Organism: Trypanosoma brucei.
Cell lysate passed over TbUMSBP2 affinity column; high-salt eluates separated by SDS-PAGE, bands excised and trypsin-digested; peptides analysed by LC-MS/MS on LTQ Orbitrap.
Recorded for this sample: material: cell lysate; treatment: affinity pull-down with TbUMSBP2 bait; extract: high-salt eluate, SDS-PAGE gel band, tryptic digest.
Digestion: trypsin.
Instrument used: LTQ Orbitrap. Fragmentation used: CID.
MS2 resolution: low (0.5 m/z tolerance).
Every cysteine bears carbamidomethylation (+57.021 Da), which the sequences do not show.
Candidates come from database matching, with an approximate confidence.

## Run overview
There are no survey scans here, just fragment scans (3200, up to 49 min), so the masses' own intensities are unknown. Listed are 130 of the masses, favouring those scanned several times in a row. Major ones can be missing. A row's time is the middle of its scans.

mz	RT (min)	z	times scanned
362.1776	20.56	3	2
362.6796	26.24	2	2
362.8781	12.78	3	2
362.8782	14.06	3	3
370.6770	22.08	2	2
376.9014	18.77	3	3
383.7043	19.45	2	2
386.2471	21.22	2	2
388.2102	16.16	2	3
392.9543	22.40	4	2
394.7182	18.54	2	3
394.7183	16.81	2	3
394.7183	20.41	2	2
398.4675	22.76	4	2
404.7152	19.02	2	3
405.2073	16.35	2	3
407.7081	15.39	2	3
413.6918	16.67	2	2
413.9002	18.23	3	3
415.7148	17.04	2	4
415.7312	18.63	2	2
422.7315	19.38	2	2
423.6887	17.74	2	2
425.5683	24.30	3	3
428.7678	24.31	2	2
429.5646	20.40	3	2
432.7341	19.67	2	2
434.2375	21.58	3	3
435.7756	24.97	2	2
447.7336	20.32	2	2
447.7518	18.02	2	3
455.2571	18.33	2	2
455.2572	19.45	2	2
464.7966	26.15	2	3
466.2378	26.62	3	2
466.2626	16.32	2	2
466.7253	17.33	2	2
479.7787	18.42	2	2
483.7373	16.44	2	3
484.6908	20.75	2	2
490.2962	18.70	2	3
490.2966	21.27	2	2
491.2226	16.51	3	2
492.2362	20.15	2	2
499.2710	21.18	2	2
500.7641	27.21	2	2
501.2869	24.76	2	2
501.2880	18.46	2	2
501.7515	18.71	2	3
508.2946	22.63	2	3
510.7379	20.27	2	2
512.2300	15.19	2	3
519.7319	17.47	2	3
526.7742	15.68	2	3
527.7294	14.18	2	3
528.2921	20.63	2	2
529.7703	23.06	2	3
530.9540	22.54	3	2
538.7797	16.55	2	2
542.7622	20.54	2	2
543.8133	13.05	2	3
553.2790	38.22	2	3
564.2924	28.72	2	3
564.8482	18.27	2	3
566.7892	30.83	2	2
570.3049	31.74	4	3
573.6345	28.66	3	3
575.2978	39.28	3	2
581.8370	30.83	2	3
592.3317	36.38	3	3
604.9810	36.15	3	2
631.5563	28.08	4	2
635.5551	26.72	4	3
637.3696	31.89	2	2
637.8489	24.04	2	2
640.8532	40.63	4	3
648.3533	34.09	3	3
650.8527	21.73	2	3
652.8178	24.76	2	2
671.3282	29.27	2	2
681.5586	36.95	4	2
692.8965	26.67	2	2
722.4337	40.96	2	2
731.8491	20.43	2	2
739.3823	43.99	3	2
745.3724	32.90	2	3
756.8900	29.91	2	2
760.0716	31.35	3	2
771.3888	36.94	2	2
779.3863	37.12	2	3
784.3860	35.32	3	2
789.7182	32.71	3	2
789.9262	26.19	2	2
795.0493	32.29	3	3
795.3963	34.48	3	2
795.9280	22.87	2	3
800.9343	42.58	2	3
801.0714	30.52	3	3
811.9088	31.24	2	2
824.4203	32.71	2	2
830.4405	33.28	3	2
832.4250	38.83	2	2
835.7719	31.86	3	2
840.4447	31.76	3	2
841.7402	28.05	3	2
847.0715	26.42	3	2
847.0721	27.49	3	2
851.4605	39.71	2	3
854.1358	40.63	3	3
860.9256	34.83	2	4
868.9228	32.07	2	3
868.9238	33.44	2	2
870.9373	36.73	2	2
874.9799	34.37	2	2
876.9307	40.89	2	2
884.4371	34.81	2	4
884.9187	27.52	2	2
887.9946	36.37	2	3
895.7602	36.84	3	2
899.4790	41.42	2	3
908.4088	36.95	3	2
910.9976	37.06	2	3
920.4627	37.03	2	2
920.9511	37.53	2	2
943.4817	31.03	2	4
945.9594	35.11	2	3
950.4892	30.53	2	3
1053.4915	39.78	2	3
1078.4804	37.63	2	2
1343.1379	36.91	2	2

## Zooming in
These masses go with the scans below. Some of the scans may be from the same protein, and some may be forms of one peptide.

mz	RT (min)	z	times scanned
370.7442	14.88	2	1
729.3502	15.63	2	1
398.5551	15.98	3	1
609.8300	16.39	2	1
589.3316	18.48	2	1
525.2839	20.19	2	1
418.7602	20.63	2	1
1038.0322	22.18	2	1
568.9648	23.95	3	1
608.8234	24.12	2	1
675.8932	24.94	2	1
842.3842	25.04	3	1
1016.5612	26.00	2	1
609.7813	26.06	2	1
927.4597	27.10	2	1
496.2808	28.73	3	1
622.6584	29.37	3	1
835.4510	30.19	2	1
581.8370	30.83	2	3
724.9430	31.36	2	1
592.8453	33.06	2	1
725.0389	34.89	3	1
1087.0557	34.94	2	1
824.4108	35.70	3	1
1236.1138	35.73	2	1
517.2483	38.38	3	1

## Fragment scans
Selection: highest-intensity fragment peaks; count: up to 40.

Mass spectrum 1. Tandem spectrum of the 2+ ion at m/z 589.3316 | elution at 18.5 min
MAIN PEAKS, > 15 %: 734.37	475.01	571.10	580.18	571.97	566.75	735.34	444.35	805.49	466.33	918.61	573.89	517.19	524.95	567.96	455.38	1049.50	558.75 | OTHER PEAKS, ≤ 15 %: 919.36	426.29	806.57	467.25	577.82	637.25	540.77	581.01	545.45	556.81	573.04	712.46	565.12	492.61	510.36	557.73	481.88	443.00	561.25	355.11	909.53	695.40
Best hit: KMLAPGNPPPR
Probability correct: 99%
Close rivals: -
Ions assigned: b3-H2O+ 355.11 | b4-H2O+ 426.29 | b4+ 444.35 | y4+ 466.33 | y4+ isotope 467.25 | y6+ 637.25 | b7-NH3+ 695.40 | b7+ 712.46 | y7+ 734.37 | y7+ isotope 735.34 | y8+ 805.49 | y8+ isotope 806.57 | y9+ 918.61 | y10+ 1049.50

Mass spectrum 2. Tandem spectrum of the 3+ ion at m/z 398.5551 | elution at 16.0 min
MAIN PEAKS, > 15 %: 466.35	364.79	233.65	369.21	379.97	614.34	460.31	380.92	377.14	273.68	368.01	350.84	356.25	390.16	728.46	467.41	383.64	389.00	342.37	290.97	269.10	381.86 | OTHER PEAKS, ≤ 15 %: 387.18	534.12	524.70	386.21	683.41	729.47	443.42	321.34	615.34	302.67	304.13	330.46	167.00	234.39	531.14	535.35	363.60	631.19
Relative to scan 1, the neutral mass is about 15.99 Da heavier. The peaks in common include that scan's y4+. Moved by the same mass: that scan's b4+ to 460.31, b7+ to 728.46.
Best hit: KM(+15.99)LAPGNPPPR
Probability correct: 99%
Close rivals: -
Ions assigned: y4++ 233.65 | y5++ 290.97 | b7++ 364.79 | y7++ 368.01 | y3+ 369.21 | b4+ 460.31 | y4+ 466.35 | y4+ isotope 467.41 | b6+ 614.34 | b6+ isotope 615.34 | b7+ 728.46 | b7+ isotope 729.47

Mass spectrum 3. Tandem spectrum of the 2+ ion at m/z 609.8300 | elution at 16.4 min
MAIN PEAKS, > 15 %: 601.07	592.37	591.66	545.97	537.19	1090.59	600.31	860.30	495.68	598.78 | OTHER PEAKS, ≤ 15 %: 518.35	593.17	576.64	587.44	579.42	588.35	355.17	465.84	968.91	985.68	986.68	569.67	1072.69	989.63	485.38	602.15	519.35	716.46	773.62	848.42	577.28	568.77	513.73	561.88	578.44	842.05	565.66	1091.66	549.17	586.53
Best hit: KTESGVVFHSK
Probability correct: 99%
Close rivals: -
Ions assigned: b5-H2O+ 485.38 | y9++ 495.68 | y4+ 518.35 | b10++ or y10-H2O++ 537.19 | y10++ 545.97 | prec-H2O++ 601.07 | y6+ 716.46 | y7+ 773.62 | b8+ 848.42 | y8+ 860.30 | b9+ 985.68 | y9+ 989.63 | b10+ 1072.69 | y10+ 1090.59 | y10+ isotope 1091.66

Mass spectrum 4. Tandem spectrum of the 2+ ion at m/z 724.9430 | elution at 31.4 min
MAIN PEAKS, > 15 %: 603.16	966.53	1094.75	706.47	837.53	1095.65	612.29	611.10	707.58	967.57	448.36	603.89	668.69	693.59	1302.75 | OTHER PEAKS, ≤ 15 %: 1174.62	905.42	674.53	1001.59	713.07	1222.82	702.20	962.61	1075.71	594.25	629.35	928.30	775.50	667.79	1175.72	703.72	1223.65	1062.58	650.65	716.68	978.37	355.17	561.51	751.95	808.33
Best hit: IIQKEYLLSLTK
Probability correct: 99%
Close rivals: -
Ions assigned: b3+ 355.17 | y4+ 448.36 | y5+ 561.51 | b5-H2O+ 594.25 | y10-H2O++ 603.16 | b5+ 612.29 | y11++ 668.69 | y6+ 674.53 | b6+ 775.50 | y7+ 837.53 | y8+ 966.53 | y8+ isotope 967.57 | b8+ 1001.59 | y9+ 1094.75 | y9+ isotope 1095.65 | y10+ 1222.82 | y10+ isotope 1223.65 | b11+ 1302.75

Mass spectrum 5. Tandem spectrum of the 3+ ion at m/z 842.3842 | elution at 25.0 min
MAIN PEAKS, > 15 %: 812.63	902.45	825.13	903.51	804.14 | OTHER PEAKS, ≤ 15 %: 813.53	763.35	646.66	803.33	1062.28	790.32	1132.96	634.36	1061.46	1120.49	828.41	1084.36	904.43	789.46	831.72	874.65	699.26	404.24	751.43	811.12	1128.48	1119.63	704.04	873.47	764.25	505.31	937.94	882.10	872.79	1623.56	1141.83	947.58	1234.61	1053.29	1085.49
Best hit: TTRPPYSVPEYDGNNAEETCPK
Probability correct: 99%
Close rivals: -
Ions assigned: y3+ 404.24 | y4+ 505.31 | y5+ 634.36 | b11++ 646.66 | b12++ 704.04 | y6+ 763.35 | y6+ isotope 764.25 | b14++ 789.46 | b7+ 803.33 | y14-NH3++ 804.14 | y14++ 812.63 | b16++ 882.10 | b8+ 902.45 | b8+ isotope 903.51 | b19++ 1061.46 | y9+ 1062.28 | y19++ 1084.36 | y10+ 1119.63 | b10+ 1128.48 | b20-NH3++ or b20-H2O++ 1132.96 | b20++ 1141.83 | y11+ 1234.61 | y14+ 1623.56

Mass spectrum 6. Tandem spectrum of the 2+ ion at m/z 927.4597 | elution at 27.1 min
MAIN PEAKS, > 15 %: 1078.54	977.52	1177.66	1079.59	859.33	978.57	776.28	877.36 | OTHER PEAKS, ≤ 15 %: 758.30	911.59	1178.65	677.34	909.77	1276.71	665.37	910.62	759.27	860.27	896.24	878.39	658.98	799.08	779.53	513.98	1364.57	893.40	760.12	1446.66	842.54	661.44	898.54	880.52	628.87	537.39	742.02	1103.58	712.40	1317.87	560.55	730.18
Best hit: VFDESVVTPTNQQYAR
Probability correct: 99%
Close rivals: -
Ions assigned: y4+ 537.39 | y5+ 665.37 | b6+ 677.34 | b7-H2O+ 758.30 | b7-H2O+ isotope 759.27 | b7+ 776.28 | y6+ 779.53 | b8-H2O+ 859.33 | b8-H2O+ isotope 860.27 | b8+ 877.36 | b8+ isotope 878.39 | y7+ 880.52 | y8+ 977.52 | y8+ isotope 978.57 | y9+ 1078.54 | y9+ isotope 1079.59 | y10+ 1177.66 | y10+ isotope 1178.65 | y11+ 1276.71

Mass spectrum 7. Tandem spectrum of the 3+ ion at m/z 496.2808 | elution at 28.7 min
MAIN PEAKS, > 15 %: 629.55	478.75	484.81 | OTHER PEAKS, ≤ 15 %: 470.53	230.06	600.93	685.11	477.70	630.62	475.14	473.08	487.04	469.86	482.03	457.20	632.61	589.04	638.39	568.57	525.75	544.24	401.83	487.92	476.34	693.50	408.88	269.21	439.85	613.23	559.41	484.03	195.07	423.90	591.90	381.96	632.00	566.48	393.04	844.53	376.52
Best hit: TQGNLELVSELKR
Probability correct: 99%
Close rivals: -
Ions assigned: b2+ 230.06 | y8-NH3++ or y8-H2O++ 478.75 | y10++ 600.93 | y11++ 629.55 | y5+ 632.61

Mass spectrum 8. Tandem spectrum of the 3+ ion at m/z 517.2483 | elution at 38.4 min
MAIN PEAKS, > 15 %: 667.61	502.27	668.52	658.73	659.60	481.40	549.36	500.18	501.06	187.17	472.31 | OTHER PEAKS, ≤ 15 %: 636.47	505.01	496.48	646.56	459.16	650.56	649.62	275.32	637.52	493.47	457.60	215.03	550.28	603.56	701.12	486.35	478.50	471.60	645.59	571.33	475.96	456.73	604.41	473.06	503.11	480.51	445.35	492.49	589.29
Best hit: not identified

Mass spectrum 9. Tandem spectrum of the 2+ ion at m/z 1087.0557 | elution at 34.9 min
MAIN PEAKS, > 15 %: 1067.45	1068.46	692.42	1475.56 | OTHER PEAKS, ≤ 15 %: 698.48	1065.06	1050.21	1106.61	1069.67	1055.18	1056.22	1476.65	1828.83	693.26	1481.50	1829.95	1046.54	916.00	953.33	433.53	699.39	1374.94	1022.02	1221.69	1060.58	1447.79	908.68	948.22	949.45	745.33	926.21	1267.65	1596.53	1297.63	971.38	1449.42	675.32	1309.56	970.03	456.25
Best hit: RSGEFDIFDPTPLPQQPTK
Probability correct: 90%
Close rivals: -
Ions assigned: y4-NH3+ 456.25 | b6-NH3+ 675.32 | b6+ 692.42 | b6+ isotope 693.26 | y6+ 698.48 | y6+ isotope 699.39 | y8+ 908.68 | b9-NH3+ 1050.21 | b9+ 1067.45 | b9+ isotope 1068.46 | y10+ 1106.61 | y11+ 1221.69 | a13+ 1447.79 | b13+ 1475.56 | b13+ isotope 1476.65 | b16+ 1828.83 | b16+ isotope 1829.95

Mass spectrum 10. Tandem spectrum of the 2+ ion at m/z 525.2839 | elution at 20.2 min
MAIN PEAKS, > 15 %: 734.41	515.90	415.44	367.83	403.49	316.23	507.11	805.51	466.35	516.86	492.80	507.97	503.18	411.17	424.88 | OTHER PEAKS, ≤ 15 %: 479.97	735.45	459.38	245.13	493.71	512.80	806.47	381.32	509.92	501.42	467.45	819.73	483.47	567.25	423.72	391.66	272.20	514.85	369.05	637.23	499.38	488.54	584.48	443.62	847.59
Relative to scan 1, this peptide measures about 128.10 Da lighter. The peaks in common include that scan's y4+, y7+ and y8+. Shifted by that mass: that scan's b4+ to 316.23 (b3+ here), b7+ to 584.48 (b6+ here).
Best hit: MLAPGNPPPR
Probability correct: 99%
Close rivals: -
Ions assigned: b2+ 245.13 | y2+ 272.20 | b3+ 316.23 | y7++ 367.83 | y8++ 403.49 | y4+ 466.35 | y4+ isotope 467.45 | b6-NH3+ 567.25 | b6+ 584.48 | y7+ 734.41 | y7+ isotope 735.45 | y8+ 805.51 | y8+ isotope 806.47 | a9+ 847.59

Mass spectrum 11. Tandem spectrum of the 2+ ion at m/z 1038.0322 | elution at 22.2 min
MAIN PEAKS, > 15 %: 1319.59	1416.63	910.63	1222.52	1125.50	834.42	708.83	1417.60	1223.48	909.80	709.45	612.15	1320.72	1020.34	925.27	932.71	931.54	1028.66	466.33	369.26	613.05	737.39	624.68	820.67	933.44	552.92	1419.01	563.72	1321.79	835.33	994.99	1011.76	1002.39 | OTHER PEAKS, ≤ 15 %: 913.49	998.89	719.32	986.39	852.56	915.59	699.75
Best hit: ILASNCPPPPPPPPGSPSHR
Probability correct: 90%
Close rivals: -
Ions assigned: y11++ 563.72 | y12++ 612.15 | y14++ 708.83 | y7-H2O+ 719.32 | y7+ 737.39 | y8+ 834.42 | y9-H2O+ 913.49 | y18++ 925.27 | y9+ 931.54 | b9-NH3+ 933.44 | y10+ 1028.66 | y11+ 1125.50 | y12+ 1222.52 | y12+ isotope 1223.48 | y13+ 1319.59 | y13+ isotope 1320.72 | y14+ 1416.63 | y14+ isotope 1417.60

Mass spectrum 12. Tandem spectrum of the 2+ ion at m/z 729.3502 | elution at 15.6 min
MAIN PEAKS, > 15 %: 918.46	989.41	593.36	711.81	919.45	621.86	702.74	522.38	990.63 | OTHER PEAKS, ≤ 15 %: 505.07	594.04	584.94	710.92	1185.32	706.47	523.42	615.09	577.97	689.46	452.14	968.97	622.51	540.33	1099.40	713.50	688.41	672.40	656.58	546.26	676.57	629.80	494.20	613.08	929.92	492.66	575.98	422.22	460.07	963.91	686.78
Best hit: TNGPVAPDQSSQEK
Probability correct: 90%
Close rivals: -
Ions assigned: b5-NH3+ 452.14 | b6-H2O+ 522.38 | b6+ 540.33 | y11++ 593.36 | y12++ 621.86 | y6-H2O+ 688.41 | y6-NH3+ 689.46 | y6+ 706.47 | y8+ 918.46 | y8+ isotope 919.45 | y9+ 989.41 | y11+ 1185.32

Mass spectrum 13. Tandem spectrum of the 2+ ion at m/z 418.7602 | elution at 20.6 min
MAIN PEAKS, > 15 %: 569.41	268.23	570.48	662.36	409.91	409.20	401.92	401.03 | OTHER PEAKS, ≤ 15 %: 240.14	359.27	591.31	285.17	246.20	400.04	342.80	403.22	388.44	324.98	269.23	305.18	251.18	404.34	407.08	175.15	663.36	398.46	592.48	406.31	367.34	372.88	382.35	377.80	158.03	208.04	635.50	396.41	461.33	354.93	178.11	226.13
Best hit: (-17.03)-QRPIIAR
Probability correct: 98%
Close rivals: -
Ions assigned: y1-NH3+ 158.03 | y1+ 175.15 | a2+ 240.14 | y2+ 246.20 | b2-NH3+ 251.18 | b2+ 268.23 | y5++ 285.17 | y3+ 359.27 | prec-H2O++ 409.91 | b4-NH3+ 461.33 | y5+ 569.41 | y5+ isotope 570.48 | b5+ 591.31 | b5+ isotope 592.48 | b6+ 662.36 | b6+ isotope 663.36

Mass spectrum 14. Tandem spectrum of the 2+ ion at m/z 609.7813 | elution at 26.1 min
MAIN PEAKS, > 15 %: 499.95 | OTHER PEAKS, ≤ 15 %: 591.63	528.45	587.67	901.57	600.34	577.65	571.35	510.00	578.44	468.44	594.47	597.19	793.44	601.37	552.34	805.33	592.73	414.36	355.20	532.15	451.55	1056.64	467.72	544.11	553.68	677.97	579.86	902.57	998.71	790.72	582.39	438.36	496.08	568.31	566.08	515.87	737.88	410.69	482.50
Best hit: YGPPEM(+15.99)FYAK
Probability correct: 90%
Close rivals: -
Ions assigned: y8++ 499.95 | y4+ 528.45 | y7+ 901.57 | y7+ isotope 902.57

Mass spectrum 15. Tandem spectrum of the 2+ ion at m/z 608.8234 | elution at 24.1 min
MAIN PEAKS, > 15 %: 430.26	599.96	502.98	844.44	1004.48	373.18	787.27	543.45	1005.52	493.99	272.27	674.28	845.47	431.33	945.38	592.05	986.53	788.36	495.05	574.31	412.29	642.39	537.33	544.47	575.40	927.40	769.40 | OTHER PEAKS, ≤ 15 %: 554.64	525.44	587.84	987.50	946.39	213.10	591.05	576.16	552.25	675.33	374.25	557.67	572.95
Best hit: IVCSDVIGTPR
Probability correct: 99%
Close rivals: -
Ions assigned: b2+ 213.10 | y2+ or y5++ 272.27 | y3+ or b3+ 373.18 | y4-H2O+ 412.29 | y4+ 430.26 | y4+ isotope 431.33 | y9++ 502.98 | y5+ 543.45 | y5+ isotope 544.47 | y10++ 552.25 | prec-H2O++ 599.96 | y6+ 642.39 | b6+ 674.28 | b6+ isotope 675.33 | b7-H2O+ 769.40 | b7+ 787.27 | b7+ isotope 788.36 | y8+ 844.44 | y8+ isotope 845.47 | b9-H2O+ 927.40 | b9+ 945.38 | b9+ isotope 946.39 | y9-H2O+ 986.53 | y9+ 1004.48 | y9+ isotope 1005.52

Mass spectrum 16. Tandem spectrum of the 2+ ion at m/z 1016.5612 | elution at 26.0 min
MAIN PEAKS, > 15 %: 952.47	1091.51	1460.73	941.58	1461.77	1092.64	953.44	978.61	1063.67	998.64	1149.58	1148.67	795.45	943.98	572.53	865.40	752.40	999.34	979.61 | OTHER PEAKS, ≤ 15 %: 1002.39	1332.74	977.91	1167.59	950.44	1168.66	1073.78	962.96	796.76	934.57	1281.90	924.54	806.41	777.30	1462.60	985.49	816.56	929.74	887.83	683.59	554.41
Best hit: YRDTSEIILGPSKPSQIK
Probability correct: 99%
Close rivals: -
Ions assigned: y5-H2O+ 554.41 | y5+ 572.53 | y6-NH3+ 683.59 | b6+ 752.40 | b7+ 865.40 | y9-NH3+ 924.54 | y9+ 941.58 | a8+ 950.44 | b8+ 978.61 | b8+ isotope 979.61 | b9+ 1091.51 | b9+ isotope 1092.64 | b10+ 1148.67 | y11+ 1167.59 | b12+ 1332.74 | b13+ 1460.73 | b13+ isotope 1461.77

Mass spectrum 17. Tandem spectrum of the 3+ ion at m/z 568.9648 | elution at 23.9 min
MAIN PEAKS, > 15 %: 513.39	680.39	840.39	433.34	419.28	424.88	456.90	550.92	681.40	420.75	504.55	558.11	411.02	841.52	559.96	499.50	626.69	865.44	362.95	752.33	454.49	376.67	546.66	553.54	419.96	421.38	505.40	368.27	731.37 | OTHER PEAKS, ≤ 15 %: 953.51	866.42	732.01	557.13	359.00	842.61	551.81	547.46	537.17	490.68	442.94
Best hit: HKDSGNIICPEPLPK
Probability correct: 90%
Close rivals: -
Ions assigned: b7++ 376.67 | y7++ 420.75 | b8++ 433.34 | b9++ 513.39 | b11++ 626.69 | y6+ 680.39 | y6+ isotope 681.40 | b13++ 731.37 | b7+ 752.33 | y7+ 840.39 | y7+ isotope 841.52 | b8+ 865.44 | b8+ isotope 866.42 | y8+ 953.51

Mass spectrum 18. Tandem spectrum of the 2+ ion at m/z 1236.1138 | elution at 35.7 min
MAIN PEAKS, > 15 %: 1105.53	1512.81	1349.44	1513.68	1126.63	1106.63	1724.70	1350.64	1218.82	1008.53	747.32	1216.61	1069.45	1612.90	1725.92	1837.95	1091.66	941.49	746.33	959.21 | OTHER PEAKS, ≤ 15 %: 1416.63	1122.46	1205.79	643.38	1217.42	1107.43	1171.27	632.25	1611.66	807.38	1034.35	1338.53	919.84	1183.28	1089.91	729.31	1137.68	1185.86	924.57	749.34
Best hit: GYNPSDLLVYDEPYVSVQEKR
Probability correct: 90%
Close rivals: -
Ions assigned: b7-H2O+ or y6-NH3+ 729.31 | y6+ 746.33 | b7+ 747.32 | b9-H2O+ 941.49 | b9+ 959.21 | y8+ 1008.53 | y18++ 1069.45 | y9+ 1105.53 | y9+ isotope 1106.63 | b10+ 1122.46 | y10-H2O+ 1216.61 | y10-H2O+ isotope 1217.42 | a12+ 1338.53 | y11+ 1349.44 | y12+ 1512.81 | y12+ isotope 1513.68 | y13+ 1611.66 | y14+ 1724.70 | y15+ 1837.95

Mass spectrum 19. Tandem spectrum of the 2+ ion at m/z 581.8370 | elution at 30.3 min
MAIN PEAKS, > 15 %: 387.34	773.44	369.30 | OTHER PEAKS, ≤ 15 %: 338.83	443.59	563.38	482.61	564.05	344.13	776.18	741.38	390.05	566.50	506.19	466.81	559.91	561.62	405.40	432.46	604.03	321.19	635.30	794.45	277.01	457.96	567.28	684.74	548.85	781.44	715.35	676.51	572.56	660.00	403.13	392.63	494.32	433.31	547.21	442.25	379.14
Best hit: EFIPPPLPPR
Probability correct: 99%
Close rivals: -
Ions assigned: b2+ 277.01 | y6++ 338.83 | y3+ 369.30 | y7++ 387.34 | b3+ 390.05 | y6+ 676.51 | y7+ 773.44 | b7+ 794.45

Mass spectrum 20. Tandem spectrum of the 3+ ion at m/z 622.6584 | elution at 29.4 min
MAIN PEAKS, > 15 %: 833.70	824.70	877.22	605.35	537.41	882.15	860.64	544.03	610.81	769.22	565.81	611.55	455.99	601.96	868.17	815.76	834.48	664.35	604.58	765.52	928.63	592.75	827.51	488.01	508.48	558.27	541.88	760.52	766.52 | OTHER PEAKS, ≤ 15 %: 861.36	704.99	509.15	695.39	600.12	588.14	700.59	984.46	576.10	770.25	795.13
Best hit: LSEETSKYYTYQIIK
Probability correct: 99%
Close rivals: -
Ions assigned: y5+ 664.35 | y6+ 765.52 | y12++ 769.22 | y13++ 833.70 | b14++ 860.64 | y14++ 877.22 | y7+ 928.63

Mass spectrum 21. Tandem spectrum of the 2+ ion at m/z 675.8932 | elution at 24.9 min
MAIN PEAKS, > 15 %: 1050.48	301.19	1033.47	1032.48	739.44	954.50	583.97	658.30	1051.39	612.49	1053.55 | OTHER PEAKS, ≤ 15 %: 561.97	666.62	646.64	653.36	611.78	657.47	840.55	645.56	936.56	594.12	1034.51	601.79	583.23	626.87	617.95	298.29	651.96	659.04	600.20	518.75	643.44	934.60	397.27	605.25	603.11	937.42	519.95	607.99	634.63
Best hit: AILVNTPQNVPGK
Probability correct: 99%
Close rivals: -
Ions assigned: b3+ 298.29 | y3+ 301.19 | b4+ 397.27 | y11++ 583.97 | b6+ 612.49 | y7+ 739.44 | y8+ 840.55 | b9-NH3+ 934.60 | y9-H2O+ 936.56 | y9+ 954.50 | b10+ 1050.48 | b10+ isotope 1051.39 | y10+ 1053.55

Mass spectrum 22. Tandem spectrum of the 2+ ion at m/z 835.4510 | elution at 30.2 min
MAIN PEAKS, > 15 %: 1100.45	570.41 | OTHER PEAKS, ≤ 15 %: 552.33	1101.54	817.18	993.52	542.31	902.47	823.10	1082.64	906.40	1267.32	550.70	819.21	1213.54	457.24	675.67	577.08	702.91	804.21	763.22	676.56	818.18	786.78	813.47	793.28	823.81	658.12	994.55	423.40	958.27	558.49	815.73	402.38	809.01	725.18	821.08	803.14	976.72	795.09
Best hit: ILETLPTPEVAQACK
Probability correct: 90%
Close rivals: -
Ions assigned: b4+ 457.24 | a5+ 542.31 | b5-H2O+ 552.33 | b5+ 570.41 | y5+ 577.08 | y8+ 902.47 | y10-H2O+ 1082.64 | y10+ 1100.45 | y10+ isotope 1101.54 | y11+ 1213.54

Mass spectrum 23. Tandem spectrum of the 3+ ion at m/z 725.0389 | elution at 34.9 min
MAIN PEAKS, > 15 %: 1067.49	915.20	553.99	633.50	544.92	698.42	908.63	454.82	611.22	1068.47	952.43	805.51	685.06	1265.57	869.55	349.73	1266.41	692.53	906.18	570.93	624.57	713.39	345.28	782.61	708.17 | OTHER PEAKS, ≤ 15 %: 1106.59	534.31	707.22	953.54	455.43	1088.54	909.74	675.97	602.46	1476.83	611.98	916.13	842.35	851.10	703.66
Same neutral mass as scan 9, at another charge and at about the same time. Shared peaks include scan 9's b6+, b9+, y6+, y8+ and y10+.
Best hit: RSGEFDIFDPTPLPQQPTK
Probability correct: 90%
Close rivals: -
Ions assigned: y3+ 345.28 | y6++ 349.73 | y8++ 454.82 | b9++ 534.31 | y10-H2O++ 544.92 | y10++ 553.99 | y11-H2O++ 602.46 | y11++ 611.22 | b11-H2O++ 624.57 | b11++ 633.50 | y12-H2O++ 675.97 | y12++ 685.06 | b6+ 692.53 | y6+ 698.42 | b7+ 805.51 | b15-H2O++ or b15-NH3++ 842.35 | b15++ 851.10 | b16-H2O++ 906.18 | y8+ 908.63 | y8+ isotope 909.74 | b16++ 915.20 | b8+ 952.43 | b8+ isotope 953.54 | b9+ 1067.49 | b9+ isotope 1068.47 | y10+ 1106.59 | b11+ 1265.57 | b11+ isotope 1266.41

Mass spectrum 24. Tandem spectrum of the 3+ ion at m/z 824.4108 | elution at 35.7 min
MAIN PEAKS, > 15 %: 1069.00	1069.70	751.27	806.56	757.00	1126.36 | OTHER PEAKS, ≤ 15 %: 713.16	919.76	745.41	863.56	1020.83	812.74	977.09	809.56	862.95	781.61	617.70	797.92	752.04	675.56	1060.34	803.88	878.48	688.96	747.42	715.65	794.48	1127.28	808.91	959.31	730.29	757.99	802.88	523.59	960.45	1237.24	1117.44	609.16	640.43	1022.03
Same neutral mass as scan 18, at another charge and at about the same time. Recurring here: that scan's b7+, b9+ and y18++.
Best hit: GYNPSDLLVYDEPYVSVQEKR
Probability correct: 99%
Close rivals: -
Ions assigned: y18+++ 713.16 | b7-NH3+ 730.29 | b7+ 747.42 | y19+++ 751.27 | y12++ 757.00 | y13++ 806.56 | y14++ 862.95 | y15++ 919.76 | b9+ 959.31 | y16++ 977.09 | y17++ or b18++ 1020.83 | y18++ 1069.00 | y19++ 1126.36

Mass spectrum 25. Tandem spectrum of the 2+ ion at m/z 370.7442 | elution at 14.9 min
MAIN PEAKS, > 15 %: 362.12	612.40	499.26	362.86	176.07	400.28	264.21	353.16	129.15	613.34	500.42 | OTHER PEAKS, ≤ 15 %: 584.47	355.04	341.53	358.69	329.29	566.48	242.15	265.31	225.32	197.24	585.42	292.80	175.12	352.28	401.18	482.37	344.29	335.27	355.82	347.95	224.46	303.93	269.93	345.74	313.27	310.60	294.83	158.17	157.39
Best hit: KLVAGPR
Probability correct: 99%
Close rivals: -
Ions assigned: y1-NH3+ 158.17 | y1+ 175.12 | b2-NH3+ 225.32 | b2+ 242.15 | a3+ 313.27 | y3+ 329.29 | b3+ 341.53 | prec-H2O++ 362.12 | y4+ 400.28 | y4+ isotope 401.18 | y5-NH3+ 482.37 | y5+ 499.26 | y5+ isotope 500.42 | b6+ 566.48 | y6+ 612.40 | y6+ isotope 613.34

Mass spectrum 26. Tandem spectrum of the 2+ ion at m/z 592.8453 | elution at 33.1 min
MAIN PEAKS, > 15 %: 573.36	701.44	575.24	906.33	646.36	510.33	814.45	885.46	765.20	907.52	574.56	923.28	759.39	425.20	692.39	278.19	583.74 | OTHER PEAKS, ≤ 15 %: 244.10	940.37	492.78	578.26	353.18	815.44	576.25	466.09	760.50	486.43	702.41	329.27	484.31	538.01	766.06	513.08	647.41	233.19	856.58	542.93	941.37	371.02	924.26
Best hit: LSVALQPFGPR
Probability correct: 99%
Close rivals: -
Ions assigned: y3+ 329.27 | b4-H2O+ 353.18 | b4+ 371.02 | b5+ 484.31 | y9++ 492.78 | y5+ 573.36 | prec-H2O++ 583.74 | b7-NH3+ 692.39 | y6+ 701.44 | y6+ isotope 702.41 | y7+ 814.45 | y7+ isotope 815.44 | b8+ 856.58 | y8+ 885.46

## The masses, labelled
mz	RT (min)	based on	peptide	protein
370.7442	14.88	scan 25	KLVAGPR	Flagellum targeting protein kharon1 (Q38A80)
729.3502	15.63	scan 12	TNGPVAPDQSSQEK	Tb07.10C21.130
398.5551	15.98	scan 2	KM(+15.99)LAPGNPPPR	Flagellum targeting protein kharon1 (Q38A80)
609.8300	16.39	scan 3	KTESGVVFHSK	Flagellum targeting protein kharon1 (Q38A80)
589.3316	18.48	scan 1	KMLAPGNPPPR	Flagellum targeting protein kharon1 (Q38A80)
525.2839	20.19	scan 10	MLAPGNPPPR	Flagellum targeting protein kharon1 (Q38A80)
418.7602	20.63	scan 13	(-17.03)-QRPIIAR	Flagellum targeting protein kharon1 (Q38A80)
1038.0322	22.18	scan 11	ILASNCPPPPPPPPGSPSHR	Flagellum targeting protein kharon1 (Q38A80)
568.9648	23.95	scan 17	HKDSGNIICPEPLPK	Flagellum targeting protein kharon1 (Q38A80)
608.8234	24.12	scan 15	IVCSDVIGTPR	Protein kinase, putative (Q388C7)
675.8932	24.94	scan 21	AILVNTPQNVPGK	Kynurenine aminotransferase, putative (Q389E5)
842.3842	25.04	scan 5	TTRPPYSVPEYDGNNAEETCPK	Flagellum targeting protein kharon1 (Q38A80)
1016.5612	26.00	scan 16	YRDTSEIILGPSKPSQIK	Flagellum targeting protein kharon1 (Q38A80)
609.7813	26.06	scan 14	YGPPEM(+15.99)FYAK	Protein kinase, putative (Q388C7)
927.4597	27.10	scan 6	VFDESVVTPTNQQYAR	Kynurenine aminotransferase, putative (Q389E5)
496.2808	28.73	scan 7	TQGNLELVSELKR	Kynurenine aminotransferase, putative (Q389E5)
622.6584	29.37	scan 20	LSEETSKYYTYQIIK	Protein kinase, putative (Q388C7)
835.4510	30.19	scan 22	ILETLPTPEVAQACK	Protein kinase, putative (Q388C7)
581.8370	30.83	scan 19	EFIPPPLPPR	Flagellum targeting protein kharon1 (Q38A80)
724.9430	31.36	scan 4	IIQKEYLLSLTK	Protein kinase, putative (Q388C7)
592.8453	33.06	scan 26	LSVALQPFGPR	Tb07.10C21.130
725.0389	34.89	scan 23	RSGEFDIFDPTPLPQQPTK	Flagellum targeting protein kharon1 (Q38A80)
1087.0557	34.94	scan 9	RSGEFDIFDPTPLPQQPTK	Flagellum targeting protein kharon1 (Q38A80)
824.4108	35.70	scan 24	GYNPSDLLVYDEPYVSVQEKR	Flagellum targeting protein kharon1 (Q38A80)
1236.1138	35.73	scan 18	GYNPSDLLVYDEPYVSVQEKR	Flagellum targeting protein kharon1 (Q38A80)
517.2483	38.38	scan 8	unknown	-

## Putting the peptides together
- Scans 1, 2, 3, 5, 9, 10, 11, 13, 16, 17, 18, 19, 23, 24 and 25: 12 peptides of Flagellum targeting protein kharon1 (Tb10.6k15.1500, Q38A80). These scans cover residues 16-35, 77-94, 156-188, 193-207, 249-272, 308-347 and 376-386 of its 411 residues.
- Scans 4, 14, 15, 20 and 22: 5 peptides of Protein kinase, putative (Tb10.61.1900, Q388C7). These scans cover residues 66-77, 140-154, 226-246 and 348-362 of its 640 residues.
- Scans 6, 7 and 21: 3 peptides of Kynurenine aminotransferase, putative (Tb10.389.1810, Q389E5). These scans cover residues 55-83 and 177-189 of its 429 residues.
- Scans 12 and 26: 2 peptides of Monooxygenase, putative (Tb07.10C21.130, Q582J7). These scans cover residues 127-140 and 382-392 of its 515 residues.